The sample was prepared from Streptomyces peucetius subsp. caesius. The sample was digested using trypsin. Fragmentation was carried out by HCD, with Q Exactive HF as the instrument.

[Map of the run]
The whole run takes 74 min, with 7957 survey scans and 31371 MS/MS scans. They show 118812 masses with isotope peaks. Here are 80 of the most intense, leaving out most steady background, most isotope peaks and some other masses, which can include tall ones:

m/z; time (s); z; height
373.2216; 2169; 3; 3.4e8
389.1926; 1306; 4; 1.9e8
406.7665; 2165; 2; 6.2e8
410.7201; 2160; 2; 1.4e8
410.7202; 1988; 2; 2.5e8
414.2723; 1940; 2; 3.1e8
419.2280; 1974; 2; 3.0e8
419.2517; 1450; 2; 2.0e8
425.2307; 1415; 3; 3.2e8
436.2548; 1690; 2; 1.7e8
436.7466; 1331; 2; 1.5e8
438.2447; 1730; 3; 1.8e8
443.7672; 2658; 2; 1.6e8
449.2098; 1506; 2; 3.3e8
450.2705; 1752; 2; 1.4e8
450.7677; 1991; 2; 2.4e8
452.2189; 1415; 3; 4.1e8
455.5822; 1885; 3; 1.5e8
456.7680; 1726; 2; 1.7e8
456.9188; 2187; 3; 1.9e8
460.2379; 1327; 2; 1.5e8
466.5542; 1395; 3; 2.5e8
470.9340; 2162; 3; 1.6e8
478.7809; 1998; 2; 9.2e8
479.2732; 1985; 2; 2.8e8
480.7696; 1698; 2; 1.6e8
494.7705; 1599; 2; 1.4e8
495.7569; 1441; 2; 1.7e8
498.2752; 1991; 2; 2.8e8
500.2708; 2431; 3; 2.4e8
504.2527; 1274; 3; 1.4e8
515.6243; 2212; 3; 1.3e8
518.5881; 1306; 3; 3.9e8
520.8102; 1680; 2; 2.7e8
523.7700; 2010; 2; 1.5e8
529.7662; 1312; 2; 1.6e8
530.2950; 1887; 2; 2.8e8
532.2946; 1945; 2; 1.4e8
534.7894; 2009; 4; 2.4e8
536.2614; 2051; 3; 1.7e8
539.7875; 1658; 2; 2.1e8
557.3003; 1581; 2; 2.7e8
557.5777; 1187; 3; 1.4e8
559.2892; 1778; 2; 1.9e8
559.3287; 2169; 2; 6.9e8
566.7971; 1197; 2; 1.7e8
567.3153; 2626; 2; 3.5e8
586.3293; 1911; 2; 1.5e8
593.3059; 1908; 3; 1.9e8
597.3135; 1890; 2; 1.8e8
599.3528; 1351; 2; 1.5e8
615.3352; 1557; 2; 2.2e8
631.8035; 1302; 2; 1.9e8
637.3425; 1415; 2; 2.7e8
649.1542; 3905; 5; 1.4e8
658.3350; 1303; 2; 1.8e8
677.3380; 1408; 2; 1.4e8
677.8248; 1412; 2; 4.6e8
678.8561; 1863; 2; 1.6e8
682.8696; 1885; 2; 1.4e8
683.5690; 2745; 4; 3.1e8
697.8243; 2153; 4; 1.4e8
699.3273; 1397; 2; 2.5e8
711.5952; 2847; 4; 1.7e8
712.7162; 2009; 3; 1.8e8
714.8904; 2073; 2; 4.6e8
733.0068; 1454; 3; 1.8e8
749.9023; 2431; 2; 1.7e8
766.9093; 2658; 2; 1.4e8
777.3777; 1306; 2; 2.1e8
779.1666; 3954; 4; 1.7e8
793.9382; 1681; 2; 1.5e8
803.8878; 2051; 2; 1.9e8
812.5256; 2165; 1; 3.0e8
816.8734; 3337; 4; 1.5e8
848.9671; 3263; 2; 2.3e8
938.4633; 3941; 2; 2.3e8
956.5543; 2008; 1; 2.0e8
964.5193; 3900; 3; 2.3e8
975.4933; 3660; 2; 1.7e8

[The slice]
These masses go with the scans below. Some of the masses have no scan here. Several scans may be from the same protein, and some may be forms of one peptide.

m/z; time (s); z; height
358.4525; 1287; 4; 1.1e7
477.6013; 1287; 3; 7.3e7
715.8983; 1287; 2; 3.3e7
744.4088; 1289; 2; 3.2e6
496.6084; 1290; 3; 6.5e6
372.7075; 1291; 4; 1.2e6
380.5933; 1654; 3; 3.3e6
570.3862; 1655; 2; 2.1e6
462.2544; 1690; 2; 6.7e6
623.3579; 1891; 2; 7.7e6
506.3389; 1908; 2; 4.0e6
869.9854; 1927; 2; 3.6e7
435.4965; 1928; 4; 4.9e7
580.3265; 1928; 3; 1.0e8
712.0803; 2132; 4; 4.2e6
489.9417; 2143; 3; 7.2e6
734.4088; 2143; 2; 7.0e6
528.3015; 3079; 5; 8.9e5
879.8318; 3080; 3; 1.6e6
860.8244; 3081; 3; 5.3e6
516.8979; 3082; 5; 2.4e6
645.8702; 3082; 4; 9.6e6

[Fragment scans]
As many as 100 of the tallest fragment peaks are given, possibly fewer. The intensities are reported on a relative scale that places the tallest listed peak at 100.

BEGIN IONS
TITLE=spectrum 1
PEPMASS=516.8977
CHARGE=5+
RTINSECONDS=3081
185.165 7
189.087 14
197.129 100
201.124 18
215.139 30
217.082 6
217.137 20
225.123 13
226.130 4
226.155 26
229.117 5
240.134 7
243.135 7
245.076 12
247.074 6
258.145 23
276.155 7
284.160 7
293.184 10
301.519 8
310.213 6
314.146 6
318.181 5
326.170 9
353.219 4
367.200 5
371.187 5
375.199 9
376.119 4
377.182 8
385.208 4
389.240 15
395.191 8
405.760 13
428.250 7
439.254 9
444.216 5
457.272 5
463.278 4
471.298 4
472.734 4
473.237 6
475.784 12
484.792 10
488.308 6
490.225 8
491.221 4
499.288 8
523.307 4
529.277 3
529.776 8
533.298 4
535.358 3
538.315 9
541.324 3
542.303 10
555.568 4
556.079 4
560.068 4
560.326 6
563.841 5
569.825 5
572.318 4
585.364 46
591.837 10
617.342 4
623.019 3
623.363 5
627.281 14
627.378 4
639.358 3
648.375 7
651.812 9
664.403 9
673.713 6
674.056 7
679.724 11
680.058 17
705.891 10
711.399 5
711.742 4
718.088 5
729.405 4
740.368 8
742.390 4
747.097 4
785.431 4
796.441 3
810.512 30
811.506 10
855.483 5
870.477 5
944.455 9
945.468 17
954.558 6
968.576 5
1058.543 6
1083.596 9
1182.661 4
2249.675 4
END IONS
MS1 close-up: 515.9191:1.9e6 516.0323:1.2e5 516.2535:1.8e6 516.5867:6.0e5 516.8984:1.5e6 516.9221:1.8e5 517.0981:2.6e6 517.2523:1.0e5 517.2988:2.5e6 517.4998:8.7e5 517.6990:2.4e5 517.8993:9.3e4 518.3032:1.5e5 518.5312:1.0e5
Fragment assignments: y2 +EK (276.155) | y3 +L (389.240) | y4 +V (488.308) | y5 +P (585.364) | y5(2+) (293.184) | y7 +PK (810.512) | y7(2+) (405.760) | y9 +GT (968.576) | y9(2+) (484.792) | y10 +D (1083.596) | y10(2+) (542.303) | y11 +V (1182.661) | y11(2+) (591.837) | y12(2+) +L (648.375) | y13(2+) +D (705.891) | y17(3+) (623.019) | y19(3+) +GL (679.724) | b2 +EL (243.135) | y2-H2O (258.145) | y9-H2O(2+) (475.784) | y10-H2O(2+) (533.298) | y15-H2O(2+) (796.441) | b2-H2O (225.123) | b3-H2O (326.170) | a2 (215.139) | int. PVL (310.213) | int. LVDG (385.208) | int. GLKE (428.250) | int. PVLE (439.254) | int. PKPVL (535.358) | int. PKPVLE (664.403) | y19(3+) iso1 (680.058)
Sequences that fit: {"ELTSLGLKEAKDLVDGTPKPVLEK": 0.98}
Protein: Large ribosomal subunit protein bL12 (rplL, A0ABY6I9Y2)
Likely also present: LMDELGFLHDAER, 3+, precursor 515.92. Ions: y3 (375.199) | y4 (490.225) | y5 (627.281) | y6 (740.368) | y8 (944.455)

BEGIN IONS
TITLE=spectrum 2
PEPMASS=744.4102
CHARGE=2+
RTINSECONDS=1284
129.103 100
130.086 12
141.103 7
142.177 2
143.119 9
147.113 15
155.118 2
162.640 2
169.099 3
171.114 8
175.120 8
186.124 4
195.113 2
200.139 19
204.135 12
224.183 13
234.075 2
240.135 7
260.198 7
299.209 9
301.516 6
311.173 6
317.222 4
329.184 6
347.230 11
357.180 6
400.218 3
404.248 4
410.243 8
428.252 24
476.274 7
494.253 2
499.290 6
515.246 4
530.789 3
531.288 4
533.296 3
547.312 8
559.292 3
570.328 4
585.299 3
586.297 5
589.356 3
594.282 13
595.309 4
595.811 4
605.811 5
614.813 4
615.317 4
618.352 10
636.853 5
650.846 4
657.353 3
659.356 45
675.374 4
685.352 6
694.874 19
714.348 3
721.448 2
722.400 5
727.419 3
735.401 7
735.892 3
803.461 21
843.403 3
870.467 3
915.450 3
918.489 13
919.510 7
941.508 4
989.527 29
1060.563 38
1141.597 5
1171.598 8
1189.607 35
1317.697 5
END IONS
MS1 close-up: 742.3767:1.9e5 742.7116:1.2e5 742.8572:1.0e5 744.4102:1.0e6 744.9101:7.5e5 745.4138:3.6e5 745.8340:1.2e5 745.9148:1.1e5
Fragment assignments: y1 +K (147.113) | y2 +L (260.198) | y3 +S (347.230) | y4 +E (476.274) | y5 +A (547.312) | y6 +A (618.352) | y7 +K(cam) (803.461) | y8 +D (918.489) | y9 +A (989.527) | y10 +A (1060.563) | y10(2+) (530.789) | y11 +E (1189.607) | y11(2+) (595.309) | y12 +K (1317.697) | y12(2+) (659.356) | y13(2+) +A (694.874) | b2 +VA (171.114) | b3 +K (299.209) | b4 +E (428.252) | b5 +A (499.290) | b6 +A (570.328) | b7 +D (685.352) | b8 +K(cam) (870.467) | b9 +A (941.508) | b11 +AE (1141.597) | b12(2+) +S (614.813) | y1-H2O (129.103) | y1-NH3 (130.086) | y11-H2O (1171.598) | y11-H2O(2+) (586.297) | y12-NH3(2+) (650.846) | b4-H2O (410.243) | b12-H2O(2+) (605.811) | a2 (143.119) | p-H2O(2+) (735.401) | p-NH3(2+) (735.892) | int. AK (200.139) | int. AKE-H2O (311.173) | int. AKE (329.184) | int. AKEA (400.218) | y11(2+) iso1 (595.811) | b12(2+) iso1 (615.317)
Sequences that fit: {"VAKEAADK(cam)AAESLK": 0.90}
Protein: Large ribosomal subunit protein bL12 (rplL, A0ABY6I9Y2)

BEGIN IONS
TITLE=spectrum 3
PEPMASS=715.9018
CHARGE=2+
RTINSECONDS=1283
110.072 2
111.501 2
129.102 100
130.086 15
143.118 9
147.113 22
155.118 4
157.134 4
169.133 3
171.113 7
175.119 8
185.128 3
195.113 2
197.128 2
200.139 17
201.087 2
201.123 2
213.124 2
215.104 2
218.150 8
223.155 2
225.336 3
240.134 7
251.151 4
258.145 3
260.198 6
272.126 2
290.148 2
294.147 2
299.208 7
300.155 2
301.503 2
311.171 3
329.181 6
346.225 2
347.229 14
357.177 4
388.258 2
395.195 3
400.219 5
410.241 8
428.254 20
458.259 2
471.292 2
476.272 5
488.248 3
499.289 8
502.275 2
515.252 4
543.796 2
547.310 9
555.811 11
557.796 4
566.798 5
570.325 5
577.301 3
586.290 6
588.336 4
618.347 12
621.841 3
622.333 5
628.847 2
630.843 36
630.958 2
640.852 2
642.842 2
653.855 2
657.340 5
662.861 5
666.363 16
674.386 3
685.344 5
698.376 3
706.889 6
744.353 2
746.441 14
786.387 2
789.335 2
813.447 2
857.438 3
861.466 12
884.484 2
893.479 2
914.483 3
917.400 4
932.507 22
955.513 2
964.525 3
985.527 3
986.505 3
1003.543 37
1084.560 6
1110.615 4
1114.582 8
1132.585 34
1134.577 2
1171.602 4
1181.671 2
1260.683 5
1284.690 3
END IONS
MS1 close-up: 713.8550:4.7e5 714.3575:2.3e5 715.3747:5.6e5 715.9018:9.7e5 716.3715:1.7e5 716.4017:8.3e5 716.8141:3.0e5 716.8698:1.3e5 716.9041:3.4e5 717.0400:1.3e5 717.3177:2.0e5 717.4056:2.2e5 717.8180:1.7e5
Compared with scan 2, the neutral mass is about 57.02 Da lighter. Shared peaks include scan 2's b5, b6, y1, y2, y3, y4, y5 and y6. Shifted by that mass: scan 2's b8 to 813.447, b9 to 884.484, b11 to 1084.560, y7 to 746.441, y8 to 861.466.
Fragment assignments: y1 +K (147.113) | y2 +L (260.198) | y3 +S (347.229) | y4 +E (476.272) | y5 +A (547.310) | y6 +A (618.347) | y7 +K (746.441) | y8 +D (861.466) | y9 +A (932.507) | y10 +A (1003.543) | y10(2+) (502.275) | y11 +E (1132.585) | y11(2+) (566.798) | y12 +K (1260.683) | y12(2+) (630.843) | y13(2+) +A (666.363) | b2 +VA (171.113) | b3 +K (299.208) | b4 +E (428.254) | b5 +A (499.289) | b6 +A (570.325) | b8 +DK (813.447) | b9 +A (884.484) | b10 +A (955.513) | b11 +E (1084.560) | b12 +S (1171.602) | b13 +L (1284.690) | b13(2+) (642.842) | y1-H2O (129.102) | y1-NH3 (130.086) | y4-H2O (458.259) | y10-H2O (985.527) | y11-H2O (1114.582) | y11-H2O(2+) (557.796) | y12-H2O(2+) (621.841) | y12-NH3(2+) (622.333) | b4-H2O (410.241) | b12-H2O(2+) (577.301) | a2 (143.118) | a5 (471.292) | p-H2O(2+) (706.889) | int. AK (200.139) | int. EA (201.087) | int. SL (201.123) | int. KE-H2O (240.134) | int. KE (258.145) | int. EAA (272.126) | int. AKE-H2O (311.171) | int. AKE (329.181) | int. AKEA (400.219)
Sequences that fit: {"VAKEAADKAAESLK": 0.99}
Protein: Large ribosomal subunit protein bL12 (rplL, A0ABY6I9Y2)

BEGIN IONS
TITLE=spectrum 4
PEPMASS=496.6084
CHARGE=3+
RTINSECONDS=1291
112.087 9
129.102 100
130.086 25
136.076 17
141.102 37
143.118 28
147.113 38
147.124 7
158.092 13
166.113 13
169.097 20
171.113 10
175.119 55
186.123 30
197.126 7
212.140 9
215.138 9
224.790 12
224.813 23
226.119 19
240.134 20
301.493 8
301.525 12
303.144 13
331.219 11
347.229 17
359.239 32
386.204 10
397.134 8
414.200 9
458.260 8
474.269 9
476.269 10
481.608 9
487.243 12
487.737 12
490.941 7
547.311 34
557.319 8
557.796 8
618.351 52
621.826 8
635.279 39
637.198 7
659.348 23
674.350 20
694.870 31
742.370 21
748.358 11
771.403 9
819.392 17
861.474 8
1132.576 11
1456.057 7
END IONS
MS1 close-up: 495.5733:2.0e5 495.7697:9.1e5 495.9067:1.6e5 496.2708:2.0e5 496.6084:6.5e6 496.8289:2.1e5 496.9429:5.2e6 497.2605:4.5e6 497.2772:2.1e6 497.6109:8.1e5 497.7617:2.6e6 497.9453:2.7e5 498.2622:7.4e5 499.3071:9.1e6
Same neutral mass as scan 2, at another charge and at about the same time. A modification may sit on another residue here, which would move the fragments between the two sites. Recurring here: that scan's b2, y1, y3, y4, y5, y6, y12(2+) and y13(2+).
Fragment assignments: y1 +K (147.113) | y3 +SL (347.229) | y4 +E (476.269) | y5 +A (547.311) | y6 +A (618.351) | y8 +DK (861.474) | y11 +EAA (1132.576) | y12(2+) +K(cam) (659.348) | y13(2+) +A (694.870) | b2 +VA (171.113) | b7 (742.370) | y1-H2O (129.102) | y1-NH3 (130.086) | y4-H2O (458.260) | y11-H2O(2+) (557.796) | a2 (143.118) | p-NH3(3+) (490.941) | int. AK(cam)E (386.204)
Sequences that fit: {"VAK(cam)EAADKAAESLK": 0.70}
Protein: Large ribosomal subunit protein bL12 (rplL, A0ABY6I9Y2), if the peptide is right

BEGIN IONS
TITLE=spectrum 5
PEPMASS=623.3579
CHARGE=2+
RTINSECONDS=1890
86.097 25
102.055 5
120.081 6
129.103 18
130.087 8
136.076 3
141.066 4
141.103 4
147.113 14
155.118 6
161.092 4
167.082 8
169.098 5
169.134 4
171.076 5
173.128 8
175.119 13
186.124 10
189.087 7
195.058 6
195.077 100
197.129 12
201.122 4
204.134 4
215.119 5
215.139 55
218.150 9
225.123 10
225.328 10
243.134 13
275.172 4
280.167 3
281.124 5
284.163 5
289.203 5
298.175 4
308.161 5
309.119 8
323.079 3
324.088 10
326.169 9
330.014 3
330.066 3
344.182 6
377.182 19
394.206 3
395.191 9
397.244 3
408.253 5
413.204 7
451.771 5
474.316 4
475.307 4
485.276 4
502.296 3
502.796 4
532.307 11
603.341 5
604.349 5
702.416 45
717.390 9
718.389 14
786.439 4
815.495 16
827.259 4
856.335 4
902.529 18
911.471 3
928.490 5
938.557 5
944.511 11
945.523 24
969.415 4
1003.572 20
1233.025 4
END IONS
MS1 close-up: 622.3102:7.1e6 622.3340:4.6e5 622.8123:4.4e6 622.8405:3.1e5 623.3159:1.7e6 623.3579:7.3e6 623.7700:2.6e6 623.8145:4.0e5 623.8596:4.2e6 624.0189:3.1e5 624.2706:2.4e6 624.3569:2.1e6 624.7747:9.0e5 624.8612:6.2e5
Fragment assignments: y1 +K (147.113) | y2 +A (218.150) | y4 +K(cam)E (532.307) | y6 +GL (702.416) | y7 +L (815.495) | y7(2+) (408.253) | y8 +S (902.529) | y8(2+) (451.771) | y9 +T (1003.572) | y9(2+) (502.296) | b2 +EL (243.134) | b3 +T (344.182) | y1-H2O (129.103) | y1-NH3 (130.087) | y2-NH3 (201.122) | b2-H2O (225.123) | b3-H2O (326.169) | b4-H2O (413.204) | a1 (102.055) | a2 (215.139) | imm. L/I (86.097)
Sequences that fit: {"ELTSLGLK(cam)EAK": 0.60, "ELTSLGLKE(cam)AK": 0.15}
Same sequence; the site is what is uncertain.
Protein: Large ribosomal subunit protein bL12 (rplL, A0ABY6I9Y2), if the peptide is right

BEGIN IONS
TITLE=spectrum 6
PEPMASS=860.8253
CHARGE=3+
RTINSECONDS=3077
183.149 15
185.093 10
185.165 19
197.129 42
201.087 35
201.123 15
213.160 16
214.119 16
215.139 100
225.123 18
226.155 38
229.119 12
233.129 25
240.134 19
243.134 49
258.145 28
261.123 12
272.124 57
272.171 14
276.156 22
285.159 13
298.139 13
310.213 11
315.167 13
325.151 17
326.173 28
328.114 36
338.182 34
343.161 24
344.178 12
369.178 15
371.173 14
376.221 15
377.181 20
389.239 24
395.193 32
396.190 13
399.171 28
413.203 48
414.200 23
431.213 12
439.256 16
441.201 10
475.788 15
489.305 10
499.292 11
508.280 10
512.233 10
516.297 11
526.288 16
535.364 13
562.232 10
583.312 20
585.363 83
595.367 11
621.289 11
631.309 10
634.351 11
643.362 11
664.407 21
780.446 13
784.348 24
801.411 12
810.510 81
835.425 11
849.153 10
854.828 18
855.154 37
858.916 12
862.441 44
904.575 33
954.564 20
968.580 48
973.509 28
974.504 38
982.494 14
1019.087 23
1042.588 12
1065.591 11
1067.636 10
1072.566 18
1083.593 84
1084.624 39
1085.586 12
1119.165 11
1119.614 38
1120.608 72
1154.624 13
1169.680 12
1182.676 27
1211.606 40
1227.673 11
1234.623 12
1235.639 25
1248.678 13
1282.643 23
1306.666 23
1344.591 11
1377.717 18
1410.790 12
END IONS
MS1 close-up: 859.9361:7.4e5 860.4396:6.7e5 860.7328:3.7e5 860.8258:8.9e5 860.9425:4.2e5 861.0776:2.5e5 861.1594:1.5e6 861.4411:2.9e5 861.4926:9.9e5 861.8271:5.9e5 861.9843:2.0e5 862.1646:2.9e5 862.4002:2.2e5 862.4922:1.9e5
The same neutral mass as scan 1, at another charge and at about the same time. The peaks in common include that scan's b2, y2, y3, y5, y7, y9 and y11.
Fragment assignments: y2 +EK (276.156) | y3 +L (389.239) | y5 +PV (585.363) | y7 +PK (810.510) | y9 +GT (968.580) | y11 +VD (1182.676) | y13 +DL (1410.790) | y19(2+) (1019.087) | y22(2+) +TSL (1169.680) | b2 +EL (243.134) | b3 +T (344.178) | b4 +S (431.213) | b10 (1042.588) | b12(2+) +KD (643.362) | y2-H2O (258.145) | y9-H2O(2+) (475.788) | y10-H2O (1065.591) | b2-H2O (225.123) | b3-H2O (326.173) | b4-H2O (413.203) | b5-H2O (526.288) | b6-H2O (583.312) | b12-H2O(2+) (634.351) | a2 (215.139) | p-H2O(3+) (854.828) | p-NH3(3+) (855.154) | int. VDG (272.124) | int. PVL (310.213) | int. AKD (315.167) | int. PVLE (439.256) | int. PKPVL (535.364) | int. PKPVLE (664.407)
Sequences that fit: {"ELTSLGLKEAKDLVDGTPKPVLEK": 0.99}
Protein: Large ribosomal subunit protein bL12 (rplL, A0ABY6I9Y2)

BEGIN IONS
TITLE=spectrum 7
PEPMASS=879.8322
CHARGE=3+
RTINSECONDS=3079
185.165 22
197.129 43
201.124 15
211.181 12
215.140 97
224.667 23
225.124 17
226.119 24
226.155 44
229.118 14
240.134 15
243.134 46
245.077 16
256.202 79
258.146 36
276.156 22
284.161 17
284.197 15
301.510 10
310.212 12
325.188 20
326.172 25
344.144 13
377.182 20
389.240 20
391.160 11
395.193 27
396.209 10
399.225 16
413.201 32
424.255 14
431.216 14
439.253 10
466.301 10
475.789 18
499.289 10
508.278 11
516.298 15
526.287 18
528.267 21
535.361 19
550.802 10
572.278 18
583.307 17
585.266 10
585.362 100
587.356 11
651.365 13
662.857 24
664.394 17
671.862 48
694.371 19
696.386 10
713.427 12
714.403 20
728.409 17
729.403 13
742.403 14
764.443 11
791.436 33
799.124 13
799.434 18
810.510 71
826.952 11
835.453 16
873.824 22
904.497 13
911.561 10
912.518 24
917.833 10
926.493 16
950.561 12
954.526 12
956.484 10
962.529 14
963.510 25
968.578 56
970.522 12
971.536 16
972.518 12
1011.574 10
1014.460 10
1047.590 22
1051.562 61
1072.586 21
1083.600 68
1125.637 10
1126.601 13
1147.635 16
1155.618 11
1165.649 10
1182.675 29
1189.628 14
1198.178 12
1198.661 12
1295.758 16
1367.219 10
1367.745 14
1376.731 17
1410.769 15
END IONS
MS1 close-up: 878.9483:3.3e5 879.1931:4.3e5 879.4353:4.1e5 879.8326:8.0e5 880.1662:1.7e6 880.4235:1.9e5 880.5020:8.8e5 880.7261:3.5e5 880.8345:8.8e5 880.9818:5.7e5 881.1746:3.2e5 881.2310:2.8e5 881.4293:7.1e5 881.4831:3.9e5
Compared with scan 6, the neutral mass is about 57.02 Da heavier. Recurring here: scan 6's b4, y2, y3, y5, y7, y9, y11 and y13. Shifted by that mass, divided by the ion's charge: that scan's b12(2+) to 671.862, y19(2+) to 1047.590, y22(2+) to 1198.178.
Fragment assignments: y2 +EK (276.156) | y3 +L (389.240) | y5 +PV (585.362) | y7 +PK (810.510) | y8 +T (911.561) | y9 +G (968.578) | y10 +D (1083.600) | y11 +V (1182.675) | y12 +L (1295.758) | y13 +D (1410.769) | y17(2+) (962.529) | y19(2+) +GL (1047.590) | y21(2+) +SL (1147.635) | y22(2+) +T (1198.178) | y22(3+) (799.124) | b2 +EL (243.134) | b4 +TS (431.216) | b7 +LGL (714.403) | b9 +KE (971.536) | b12(2+) +AK(cam)D (671.862) | b13(2+) +L (728.409) | b15(2+) +VD (835.453) | y2-H2O (258.146) | y9-H2O (950.561) | y9-H2O(2+) (475.789) | y11-NH3 (1165.649) | b2-H2O (225.124) | b3-H2O (326.172) | b4-H2O (413.201) | b5-H2O (526.287) | b6-H2O (583.307) | b7-H2O (696.386) | b9-NH3 (954.526) | b12-H2O(2+) (662.857) | b15-NH3(2+) (826.952) | a2 (215.140) | p-H2O(3+) (873.824) | int. PV (197.129) | int. SL (201.124) | int. PK (226.155) | int. DL (229.118) | int. LGL (284.197) | int. PVL (310.212) | int. TPKP (424.255) | int. PVLE (439.253) | int. PKPVL (535.361)
Sequences that fit: {"ELTSLGLKEAK(cam)DLVDGTPKPVLEK": 0.50, "ELTSLGLK(cam)EAKDLVDGTPKPVLEK": 0.15}
Same sequence; the site is what is uncertain.
Protein: Large ribosomal subunit protein bL12 (rplL, A0ABY6I9Y2), if the peptide is right

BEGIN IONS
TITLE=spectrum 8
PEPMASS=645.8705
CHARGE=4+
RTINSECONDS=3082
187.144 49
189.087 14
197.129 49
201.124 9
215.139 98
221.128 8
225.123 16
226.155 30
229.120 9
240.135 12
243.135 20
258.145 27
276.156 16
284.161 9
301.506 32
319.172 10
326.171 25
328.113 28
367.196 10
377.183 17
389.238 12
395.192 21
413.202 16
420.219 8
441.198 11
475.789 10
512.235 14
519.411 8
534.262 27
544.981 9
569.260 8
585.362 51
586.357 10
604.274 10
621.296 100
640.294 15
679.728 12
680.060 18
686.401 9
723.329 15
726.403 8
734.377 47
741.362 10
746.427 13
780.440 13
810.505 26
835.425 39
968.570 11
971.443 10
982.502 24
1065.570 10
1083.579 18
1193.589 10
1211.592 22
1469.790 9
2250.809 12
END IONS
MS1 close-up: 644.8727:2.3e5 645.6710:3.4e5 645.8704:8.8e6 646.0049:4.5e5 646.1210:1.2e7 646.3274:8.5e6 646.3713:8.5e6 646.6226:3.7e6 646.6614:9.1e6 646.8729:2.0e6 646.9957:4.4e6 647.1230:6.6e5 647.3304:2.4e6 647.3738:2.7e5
Same neutral mass as scan 1, in a different charge state and at about the same time. Shared peaks include that scan's b2, y2, y3, y5, y7, y9 and y19(3+).
Fragment assignments: y2 +EK (276.156) | y3 +L (389.238) | y5 +PV (585.362) | y7 +PK (810.505) | y9 +GT (968.570) | y19(3+) (679.728) | y21(3+) +SL (746.427) | b2 +EL (243.135) | y2-H2O (258.145) | y9-H2O(2+) (475.789) | b2-H2O (225.123) | b3-H2O (326.171) | b4-H2O (413.202) | a2 (215.139) | y19(3+) iso1 (680.060)
Sequences that fit: {"ELTSLGLKEAKDLVDGTPKPVLEK": 0.90}
Protein: Large ribosomal subunit protein bL12 (rplL, A0ABY6I9Y2)
Likely also present: ITPDDLAGATFTISNTGSR, 3+, precursor 646.33. Ions: y3 (319.172) | y4 (420.219) | y5 (534.262) | y6 (621.296) | y7 (734.377) | y8 (835.425)

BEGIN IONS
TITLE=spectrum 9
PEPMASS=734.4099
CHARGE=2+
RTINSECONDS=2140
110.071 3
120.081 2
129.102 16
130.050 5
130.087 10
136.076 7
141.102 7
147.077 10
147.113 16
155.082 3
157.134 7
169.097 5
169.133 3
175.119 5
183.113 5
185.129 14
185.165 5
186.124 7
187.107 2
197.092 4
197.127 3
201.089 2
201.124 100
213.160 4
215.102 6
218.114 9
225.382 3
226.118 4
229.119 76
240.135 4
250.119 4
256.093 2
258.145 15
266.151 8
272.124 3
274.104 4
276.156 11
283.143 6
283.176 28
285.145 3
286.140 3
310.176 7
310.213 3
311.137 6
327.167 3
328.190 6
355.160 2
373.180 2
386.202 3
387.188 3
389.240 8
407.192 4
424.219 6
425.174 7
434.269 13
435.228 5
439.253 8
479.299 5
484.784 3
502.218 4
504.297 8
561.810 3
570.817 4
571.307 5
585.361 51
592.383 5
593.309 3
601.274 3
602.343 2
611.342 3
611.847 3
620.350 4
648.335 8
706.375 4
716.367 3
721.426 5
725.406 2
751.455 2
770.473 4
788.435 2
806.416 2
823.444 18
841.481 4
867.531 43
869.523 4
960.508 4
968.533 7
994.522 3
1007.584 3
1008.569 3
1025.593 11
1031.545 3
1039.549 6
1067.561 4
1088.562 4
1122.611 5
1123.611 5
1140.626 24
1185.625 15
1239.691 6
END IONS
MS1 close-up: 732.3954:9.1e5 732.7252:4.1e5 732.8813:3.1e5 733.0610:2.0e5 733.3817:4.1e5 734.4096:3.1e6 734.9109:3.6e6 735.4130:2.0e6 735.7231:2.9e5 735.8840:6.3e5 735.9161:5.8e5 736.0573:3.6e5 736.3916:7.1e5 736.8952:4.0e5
Compared with scan 1, this peptide measures about 1112.65 Da lighter. Recurring here: scan 1's y2, y3 and y5.
Fragment assignments: y1 +K (147.113) | y2 +E (276.156) | y3 +L (389.240) | y5 +PV (585.361) | y6 +K(cam) (770.473) | y7 +P (867.531) | y7(2+) (434.269) | y9 +GT (1025.593) | y10 +D (1140.626) | y10(2+) (570.817) | y11 +V (1239.691) | y11(2+) (620.350) | b2 +DL (229.119) | b3 +V (328.190) | y1-H2O (129.102) | y1-NH3 (130.087) | y2-H2O (258.145) | y9-H2O (1007.584) | y9-NH3 (1008.569) | y9-H2O(2+) (504.297) | y10-H2O (1122.611) | y10-H2O(2+) (561.810) | y11-H2O(2+) (611.342) | b3-H2O (310.176) | a2 (201.124) | p-H2O(2+) (725.406) | int. PV-CO (169.133) | int. LV-CO (185.165) | int. VD-CO (187.107) | int. PV (197.127) | int. LV (213.160) | int. VD (215.102) | int. DGT-H2O (256.093) | int. VDG (272.124) | int. DGT (274.104) | int. PK(cam) (283.176) | int. PVL (310.213) | int. PVLE (439.253) | int. PK(cam)PV (479.299) | int. PK(cam)PVL (592.383) | int. PK(cam)PVLE (721.426) | y11-H2O(2+) iso1 (611.847) | y10-H2O iso1 (1123.611)
Sequences that fit: {"DLVDGTPK(cam)PVLEK": 0.90}
Protein: Large ribosomal subunit protein bL12 (rplL, A0ABY6I9Y2)

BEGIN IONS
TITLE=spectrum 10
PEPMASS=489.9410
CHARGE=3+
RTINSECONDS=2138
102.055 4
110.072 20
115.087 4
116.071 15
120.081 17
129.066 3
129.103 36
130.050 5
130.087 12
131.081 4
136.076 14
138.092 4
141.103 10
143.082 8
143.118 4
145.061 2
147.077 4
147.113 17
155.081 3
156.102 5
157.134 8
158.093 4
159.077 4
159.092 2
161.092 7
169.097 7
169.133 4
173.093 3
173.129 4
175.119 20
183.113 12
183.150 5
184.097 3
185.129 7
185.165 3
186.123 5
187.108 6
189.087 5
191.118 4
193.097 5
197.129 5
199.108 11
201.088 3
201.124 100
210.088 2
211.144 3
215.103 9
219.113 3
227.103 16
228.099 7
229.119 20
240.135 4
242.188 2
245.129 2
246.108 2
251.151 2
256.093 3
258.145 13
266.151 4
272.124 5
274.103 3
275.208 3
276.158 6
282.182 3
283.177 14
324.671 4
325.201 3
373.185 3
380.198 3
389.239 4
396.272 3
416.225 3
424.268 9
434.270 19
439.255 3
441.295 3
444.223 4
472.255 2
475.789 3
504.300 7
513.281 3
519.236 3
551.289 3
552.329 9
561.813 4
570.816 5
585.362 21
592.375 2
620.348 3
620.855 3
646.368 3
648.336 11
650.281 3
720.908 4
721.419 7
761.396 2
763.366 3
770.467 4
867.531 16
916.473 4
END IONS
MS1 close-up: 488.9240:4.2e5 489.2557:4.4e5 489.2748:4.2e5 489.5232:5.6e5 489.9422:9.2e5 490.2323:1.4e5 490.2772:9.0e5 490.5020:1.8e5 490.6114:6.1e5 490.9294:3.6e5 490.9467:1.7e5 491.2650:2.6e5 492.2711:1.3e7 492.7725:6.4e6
Same neutral mass as scan 9, at another charge and at about the same time. Shared peaks include scan 9's y1, y2, y3, y5, y7, y7(2+), y10(2+) and y11(2+).
Fragment assignments: y1 +K (147.113) | y2 +E (276.158) | y3 +L (389.239) | y5 +PV (585.362) | y7 +PK(cam) (867.531) | y7(2+) (434.270) | y10(2+) +DGT (570.816) | y11(2+) +V (620.348) | b2 +DL (229.119) | y1-H2O (129.103) | y1-NH3 (130.087) | y2-H2O (258.145) | y8-H2O(2+) (475.789) | y9-H2O(2+) (504.300) | y10-H2O(2+) (561.813) | a2 (201.124) | int. DGT-H2O (256.093) | int. VDG (272.124) | int. DGT (274.103) | int. PVLE (439.255) | imm. E (102.055) | y11(2+) iso1 (620.855)
Sequences that fit: {"DLVDGTPK(cam)PVLEK": 0.75}
Protein: Large ribosomal subunit protein bL12 (rplL, A0ABY6I9Y2), if the peptide is right

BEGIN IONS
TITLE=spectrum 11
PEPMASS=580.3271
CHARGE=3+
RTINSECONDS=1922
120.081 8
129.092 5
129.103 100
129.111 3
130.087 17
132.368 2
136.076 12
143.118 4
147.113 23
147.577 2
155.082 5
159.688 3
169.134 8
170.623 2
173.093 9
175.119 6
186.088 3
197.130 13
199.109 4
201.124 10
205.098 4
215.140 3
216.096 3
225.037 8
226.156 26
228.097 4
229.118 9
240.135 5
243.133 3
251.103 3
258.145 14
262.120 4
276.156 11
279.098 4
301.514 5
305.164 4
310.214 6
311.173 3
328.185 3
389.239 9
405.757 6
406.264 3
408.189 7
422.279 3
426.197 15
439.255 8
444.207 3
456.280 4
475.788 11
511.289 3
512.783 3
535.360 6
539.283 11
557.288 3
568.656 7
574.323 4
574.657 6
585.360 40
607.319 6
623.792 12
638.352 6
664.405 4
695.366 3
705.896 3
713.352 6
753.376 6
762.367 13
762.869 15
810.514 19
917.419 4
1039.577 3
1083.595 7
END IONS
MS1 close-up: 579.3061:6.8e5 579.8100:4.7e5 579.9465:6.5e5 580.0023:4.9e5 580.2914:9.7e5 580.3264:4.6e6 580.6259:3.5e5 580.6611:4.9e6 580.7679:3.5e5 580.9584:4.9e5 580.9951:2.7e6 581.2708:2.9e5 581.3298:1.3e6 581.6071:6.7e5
Relative to scan 9, the neutral mass is about 271.15 Da heavier. Recurring here: scan 9's y1, y2, y3 and y5.
Fragment assignments: y1 +K (147.113) | y2 +E (276.156) | y3 +L (389.239) | y5 +PV (585.360) | y7 +PK (810.514) | y7(2+) (405.757) | y8(2+) +T (456.280) | y10 +DG (1083.595) | y13(2+) +DLV (705.896) | b4 (444.207) | b5 +L (557.288) | y1-H2O (129.103) | y1-NH3 (130.087) | y2-H2O (258.145) | y9-H2O(2+) (475.788) | b3-H2O (311.173) | b4-H2O (426.197) | b5-H2O (539.283) | b6-H2O (638.352) | b7-H2O (753.376) | a2 (173.093) | p-H2O(3+) (574.323) | p-NH3(3+) (574.657) | int. PVL (310.214) | int. DLV (328.185) | int. PKPV (422.279) | int. PVLE (439.255) | int. PKPVL (535.360) | int. PKPVLE (664.405)
Sequences that fit: {"EAKDLVDGTPKPVLEK": 0.99}
Protein: Large ribosomal subunit protein bL12 (rplL, A0ABY6I9Y2)

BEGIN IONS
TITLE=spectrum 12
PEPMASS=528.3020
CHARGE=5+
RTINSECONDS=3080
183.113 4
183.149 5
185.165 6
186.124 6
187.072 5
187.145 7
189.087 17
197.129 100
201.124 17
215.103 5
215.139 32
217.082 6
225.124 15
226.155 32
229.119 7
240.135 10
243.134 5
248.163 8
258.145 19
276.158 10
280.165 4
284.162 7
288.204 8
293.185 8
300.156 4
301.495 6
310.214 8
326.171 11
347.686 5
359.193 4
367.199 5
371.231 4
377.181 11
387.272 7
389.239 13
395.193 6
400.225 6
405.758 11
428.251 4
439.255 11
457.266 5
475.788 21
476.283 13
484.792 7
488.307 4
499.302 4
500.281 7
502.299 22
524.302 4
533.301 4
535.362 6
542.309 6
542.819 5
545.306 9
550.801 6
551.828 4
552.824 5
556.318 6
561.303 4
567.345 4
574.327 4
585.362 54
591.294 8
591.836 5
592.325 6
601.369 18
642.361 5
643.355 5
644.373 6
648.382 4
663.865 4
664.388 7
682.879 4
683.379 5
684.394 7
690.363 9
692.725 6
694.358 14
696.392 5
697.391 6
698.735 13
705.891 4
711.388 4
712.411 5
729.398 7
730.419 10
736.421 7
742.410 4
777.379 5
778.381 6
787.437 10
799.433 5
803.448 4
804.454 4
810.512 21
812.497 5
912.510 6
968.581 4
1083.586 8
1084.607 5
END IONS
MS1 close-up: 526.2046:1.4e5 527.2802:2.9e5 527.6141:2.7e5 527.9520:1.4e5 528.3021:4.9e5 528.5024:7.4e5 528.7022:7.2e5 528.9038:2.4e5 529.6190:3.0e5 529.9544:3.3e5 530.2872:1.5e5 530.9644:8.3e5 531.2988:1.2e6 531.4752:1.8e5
Fragment assignments: y2 +EK (276.158) | y3 +L (389.239) | y4 +V (488.307) | y5 +P (585.362) | y5(2+) (293.185) | y7 +PK (810.512) | y7(2+) (405.758) | y9 +GT (968.581) | y9(2+) (484.792) | y10 +D (1083.586) | y10(2+) (542.309) | y11(2+) +V (591.836) | y12(2+) +L (648.382) | y13(2+) +D (705.891) | y19(3+) (698.735) | y20(3+) +L (736.421) | b2 +EL (243.134) | y2-H2O (258.145) | y3-H2O (371.231) | y5-H2O (567.345) | y9-H2O(2+) (475.788) | y9-NH3(2+) (476.283) | y10-H2O(2+) (533.301) | y13-NH3(2+) (697.391) | b2-H2O (225.124) | b3-H2O (326.171) | b7-H2O (696.392) | a2 (215.139) | int. PVL (310.214) | int. TSLG (359.193) | int. LK(cam)E (428.251) | int. PVLE (439.255) | int. PKPVL (535.362)
Sequences that fit: {"ELTSLGLK(cam)EAKDLVDGTPKPVLEK": 0.35, "ELTSLGLKEAK(cam)DLVDGTPKPVLEK": 0.30, "ELTSLGLKE(cam)AKDLVDGTPKPVLEK": 0.05}
Same sequence; the site is what is uncertain.
Protein: Large ribosomal subunit protein bL12 (rplL, A0ABY6I9Y2), if the peptide is right

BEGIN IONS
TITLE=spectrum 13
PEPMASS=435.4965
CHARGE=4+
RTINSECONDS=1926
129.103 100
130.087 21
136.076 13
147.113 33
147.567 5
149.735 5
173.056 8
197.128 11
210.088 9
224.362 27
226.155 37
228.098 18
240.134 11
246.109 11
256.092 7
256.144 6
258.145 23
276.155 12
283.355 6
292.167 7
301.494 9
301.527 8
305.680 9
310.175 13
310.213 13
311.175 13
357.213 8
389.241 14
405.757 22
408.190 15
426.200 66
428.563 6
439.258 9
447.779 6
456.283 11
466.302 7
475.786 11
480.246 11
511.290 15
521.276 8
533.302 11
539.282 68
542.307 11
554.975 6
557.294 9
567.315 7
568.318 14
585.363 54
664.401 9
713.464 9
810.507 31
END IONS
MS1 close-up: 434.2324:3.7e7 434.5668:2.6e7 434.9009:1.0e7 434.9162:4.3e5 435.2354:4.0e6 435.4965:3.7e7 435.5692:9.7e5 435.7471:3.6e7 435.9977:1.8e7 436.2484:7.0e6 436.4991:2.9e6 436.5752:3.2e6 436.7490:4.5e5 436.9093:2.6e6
The same neutral mass as scan 11, in a different charge state and at about the same time. Shared peaks include that scan's b5, y1, y2, y3, y5, y7, y7(2+) and y8(2+).
Fragment assignments: y1 +K (147.113) | y2 +E (276.155) | y3 +L (389.241) | y5 +PV (585.363) | y6 +K (713.464) | y7 +P (810.507) | y7(2+) (405.757) | y8(2+) +T (456.283) | y10(2+) +DG (542.307) | b5 (557.294) | y1-H2O (129.103) | y1-NH3 (130.087) | y2-H2O (258.145) | y9-H2O(2+) (475.786) | y10-H2O(2+) (533.302) | b3-H2O (311.175) | b4-H2O (426.200) | b5-H2O (539.282) | int. DG (173.056) | int. PV (197.128) | int. PK (226.155) | int. PVL (310.213) | int. KDL (357.213) | int. PVLE (439.258) | int. PKPVLE (664.401)
Sequences that fit: {"EAKDLVDGTPKPVLEK": 0.99}
Protein: Large ribosomal subunit protein bL12 (rplL, A0ABY6I9Y2)

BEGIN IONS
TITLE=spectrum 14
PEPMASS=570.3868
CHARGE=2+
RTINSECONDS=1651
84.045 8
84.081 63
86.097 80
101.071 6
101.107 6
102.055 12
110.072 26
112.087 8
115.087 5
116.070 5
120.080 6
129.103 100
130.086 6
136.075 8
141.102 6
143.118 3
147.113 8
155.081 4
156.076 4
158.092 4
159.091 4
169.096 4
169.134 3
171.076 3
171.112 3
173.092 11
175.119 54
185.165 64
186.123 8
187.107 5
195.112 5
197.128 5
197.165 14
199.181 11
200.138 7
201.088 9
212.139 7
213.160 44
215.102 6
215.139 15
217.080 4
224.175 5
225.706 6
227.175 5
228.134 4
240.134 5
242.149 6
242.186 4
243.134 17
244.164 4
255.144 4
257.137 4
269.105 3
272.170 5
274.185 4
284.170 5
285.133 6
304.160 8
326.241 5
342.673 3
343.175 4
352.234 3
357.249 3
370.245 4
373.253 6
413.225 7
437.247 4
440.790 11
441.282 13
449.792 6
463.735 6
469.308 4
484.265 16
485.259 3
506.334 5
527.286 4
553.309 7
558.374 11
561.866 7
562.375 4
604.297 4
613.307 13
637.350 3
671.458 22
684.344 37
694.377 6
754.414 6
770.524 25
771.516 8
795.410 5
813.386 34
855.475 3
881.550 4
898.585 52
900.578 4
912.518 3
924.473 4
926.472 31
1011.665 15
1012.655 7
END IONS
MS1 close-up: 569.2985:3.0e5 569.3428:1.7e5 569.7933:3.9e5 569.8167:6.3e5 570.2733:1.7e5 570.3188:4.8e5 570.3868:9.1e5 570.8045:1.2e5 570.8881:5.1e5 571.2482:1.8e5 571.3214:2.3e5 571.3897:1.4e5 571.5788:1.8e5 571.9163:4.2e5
Fragment assignments: y1 +R (175.119) | y2 +V (274.185) | y3 +V (373.253) | y4 +K(cam) (558.374) | y5 +I (671.458) | y6 +V (770.524) | y7 +Q (898.585) | y7(2+) (449.792) | y8 +I (1011.665) | y8(2+) (506.334) | b2 +KI (242.186) | b3 +Q (370.245) | b4 +V (469.308) | y1-NH3 (158.092) | y7-NH3 (881.550) | y7-NH3(2+) (441.282) | b2-H2O (224.175) | b3-H2O (352.234) | a1 (101.107) | p-NH3(2+) (561.866) | imm. Q-NH3 (84.045) | imm. K-NH3 (84.081) | imm. L/I (86.097) | imm. Q (101.071) | imm. R-NH3 (112.087)
Sequences that fit: {"KIQVIK(cam)VVR": 0.90}
Protein: Large ribosomal subunit protein bL12 (rplL, A0ABY6I9Y2)

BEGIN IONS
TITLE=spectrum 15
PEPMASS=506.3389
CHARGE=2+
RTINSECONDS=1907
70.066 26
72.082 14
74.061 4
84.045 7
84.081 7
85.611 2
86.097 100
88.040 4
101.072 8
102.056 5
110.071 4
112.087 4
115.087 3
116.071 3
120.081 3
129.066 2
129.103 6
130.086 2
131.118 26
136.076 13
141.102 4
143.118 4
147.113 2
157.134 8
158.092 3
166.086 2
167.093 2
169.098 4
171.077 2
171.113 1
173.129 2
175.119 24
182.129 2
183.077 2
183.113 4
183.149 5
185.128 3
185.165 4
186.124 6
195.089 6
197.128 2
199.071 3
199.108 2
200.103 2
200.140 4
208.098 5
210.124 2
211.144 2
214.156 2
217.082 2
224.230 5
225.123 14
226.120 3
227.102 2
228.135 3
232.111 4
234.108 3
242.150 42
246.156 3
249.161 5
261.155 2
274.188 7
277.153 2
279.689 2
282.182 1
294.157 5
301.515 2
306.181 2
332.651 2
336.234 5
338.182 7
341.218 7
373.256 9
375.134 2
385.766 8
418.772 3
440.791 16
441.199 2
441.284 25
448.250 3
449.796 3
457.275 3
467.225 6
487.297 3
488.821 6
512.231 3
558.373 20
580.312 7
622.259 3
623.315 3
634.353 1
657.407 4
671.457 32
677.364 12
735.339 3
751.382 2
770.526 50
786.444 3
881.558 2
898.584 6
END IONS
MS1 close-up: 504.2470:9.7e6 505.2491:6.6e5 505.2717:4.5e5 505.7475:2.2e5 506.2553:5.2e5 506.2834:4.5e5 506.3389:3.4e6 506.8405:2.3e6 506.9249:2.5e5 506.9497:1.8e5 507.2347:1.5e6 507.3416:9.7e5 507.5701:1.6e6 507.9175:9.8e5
Relative to scan 14, this peptide measures about 128.10 Da lighter. Shared peaks include that scan's y1, y2, y3, y4, y5, y6, y7 and y7(2+). Shifted by that mass: scan 14's b3 to 242.150 (b2 here), b4 to 341.218 (b3 here).
Fragment assignments: y1 +R (175.119) | y2 +V (274.188) | y3 +V (373.256) | y4 +K(cam) (558.373) | y4(2+) (279.689) | y5 +I (671.457) | y5(2+) (336.234) | y6 +V (770.526) | y6(2+) (385.766) | y7 +Q (898.584) | y7(2+) (449.796) | b2 +IQ (242.150) | b3 +V (341.218) | y1-NH3 (158.092) | y7-NH3 (881.558) | y7-NH3(2+) (441.284) | b2-NH3 (225.123) | a2 (214.156) | int. QV-CO (200.140) | int. QV (228.135) | imm. V (72.082) | imm. Q-NH3 (84.045) | imm. L/I (86.097) | imm. Q (101.072) | imm. R-NH3 (112.087)
Sequences that fit: {"IQVIK(cam)VVR": 0.90}
Protein: Large ribosomal subunit protein bL12 (rplL, A0ABY6I9Y2)

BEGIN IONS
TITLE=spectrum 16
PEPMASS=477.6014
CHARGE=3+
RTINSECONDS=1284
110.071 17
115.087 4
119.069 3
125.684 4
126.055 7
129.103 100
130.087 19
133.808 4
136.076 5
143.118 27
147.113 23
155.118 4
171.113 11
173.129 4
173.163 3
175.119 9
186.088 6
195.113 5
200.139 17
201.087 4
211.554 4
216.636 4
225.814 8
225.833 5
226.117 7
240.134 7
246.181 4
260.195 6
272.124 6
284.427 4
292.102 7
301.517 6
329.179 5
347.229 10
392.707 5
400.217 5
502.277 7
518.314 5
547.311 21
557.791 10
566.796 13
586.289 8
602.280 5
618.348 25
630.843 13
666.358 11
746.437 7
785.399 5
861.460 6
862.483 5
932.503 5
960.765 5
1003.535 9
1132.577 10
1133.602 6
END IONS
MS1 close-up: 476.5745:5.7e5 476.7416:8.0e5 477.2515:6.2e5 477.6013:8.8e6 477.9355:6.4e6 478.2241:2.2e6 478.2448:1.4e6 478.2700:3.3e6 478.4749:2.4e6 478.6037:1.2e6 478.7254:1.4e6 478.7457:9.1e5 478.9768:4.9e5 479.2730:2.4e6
Same neutral mass as scan 3, in a different charge state and at about the same time. Shared peaks include that scan's y8, y9, y10, y10(2+), y11, y11(2+), y12(2+) and y13(2+).
Fragment assignments: y1 +K (147.113) | y2 +L (260.195) | y3 +S (347.229) | y5 +AE (547.311) | y6 +A (618.348) | y7 +K (746.437) | y8 +D (861.460) | y9 +A (932.503) | y10 +A (1003.535) | y10(2+) (502.277) | y11 +E (1132.577) | y11(2+) (566.796) | y12(2+) +K (630.843) | y13(2+) +A (666.358) | b2 +VA (171.113) | y1-H2O (129.103) | y1-NH3 (130.087) | y11-H2O(2+) (557.791) | a2 (143.118) | int. AK (200.139) | int. EA (201.087) | int. EAA (272.124) | int. AKE (329.179) | int. AKEA (400.217)
Sequences that fit: {"VAKEAADKAAESLK": 0.99}
Protein: Large ribosomal subunit protein bL12 (rplL, A0ABY6I9Y2)

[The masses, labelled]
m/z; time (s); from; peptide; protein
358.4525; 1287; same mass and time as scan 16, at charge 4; VAKEAADKAAESLK; rplL
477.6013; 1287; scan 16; VAKEAADKAAESLK; rplL
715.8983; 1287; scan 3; VAKEAADKAAESLK; rplL
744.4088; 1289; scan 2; VAKEAADK(cam)AAESLK; rplL
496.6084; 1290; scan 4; VAK(cam)EAADKAAESLK (uncertain); rplL, if the peptide is right
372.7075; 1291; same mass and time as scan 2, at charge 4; VAKEAADK(cam)AAESLK; rplL
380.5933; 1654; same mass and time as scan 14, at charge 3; KIQVIK(cam)VVR; rplL
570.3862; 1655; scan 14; KIQVIK(cam)VVR; rplL
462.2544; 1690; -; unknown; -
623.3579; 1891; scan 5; ELTSLGLK(cam)EAK (uncertain); rplL, if the peptide is right
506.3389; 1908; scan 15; IQVIK(cam)VVR; rplL
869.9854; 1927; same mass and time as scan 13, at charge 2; EAKDLVDGTPKPVLEK; rplL
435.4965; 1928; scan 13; EAKDLVDGTPKPVLEK; rplL
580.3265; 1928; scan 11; EAKDLVDGTPKPVLEK; rplL
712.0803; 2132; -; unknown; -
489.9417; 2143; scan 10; DLVDGTPK(cam)PVLEK (uncertain); rplL, if the peptide is right
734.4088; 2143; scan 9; DLVDGTPK(cam)PVLEK; rplL
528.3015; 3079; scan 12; ELTSLGLK(cam)EAKDLVDGTPKPVLEK (only a guess); rplL, if the peptide is right
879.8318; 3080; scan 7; ELTSLGLKEAK(cam)DLVDGTPKPVLEK (uncertain); rplL, if the peptide is right
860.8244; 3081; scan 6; ELTSLGLKEAKDLVDGTPKPVLEK; rplL
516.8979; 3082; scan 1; ELTSLGLKEAKDLVDGTPKPVLEK; rplL
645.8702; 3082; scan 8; ELTSLGLKEAKDLVDGTPKPVLEK; rplL

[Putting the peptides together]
- Scans 1, 2, 3, 6, 8, 9, 11, 13, 14, 15 and 16: 6 peptides of Large ribosomal subunit protein bL12 (rplL, A0ABY6I9Y2). These scans cover residues 72-118 of its 127 residues. Scans 4, 5, 7, 10 and 12 may belong here too.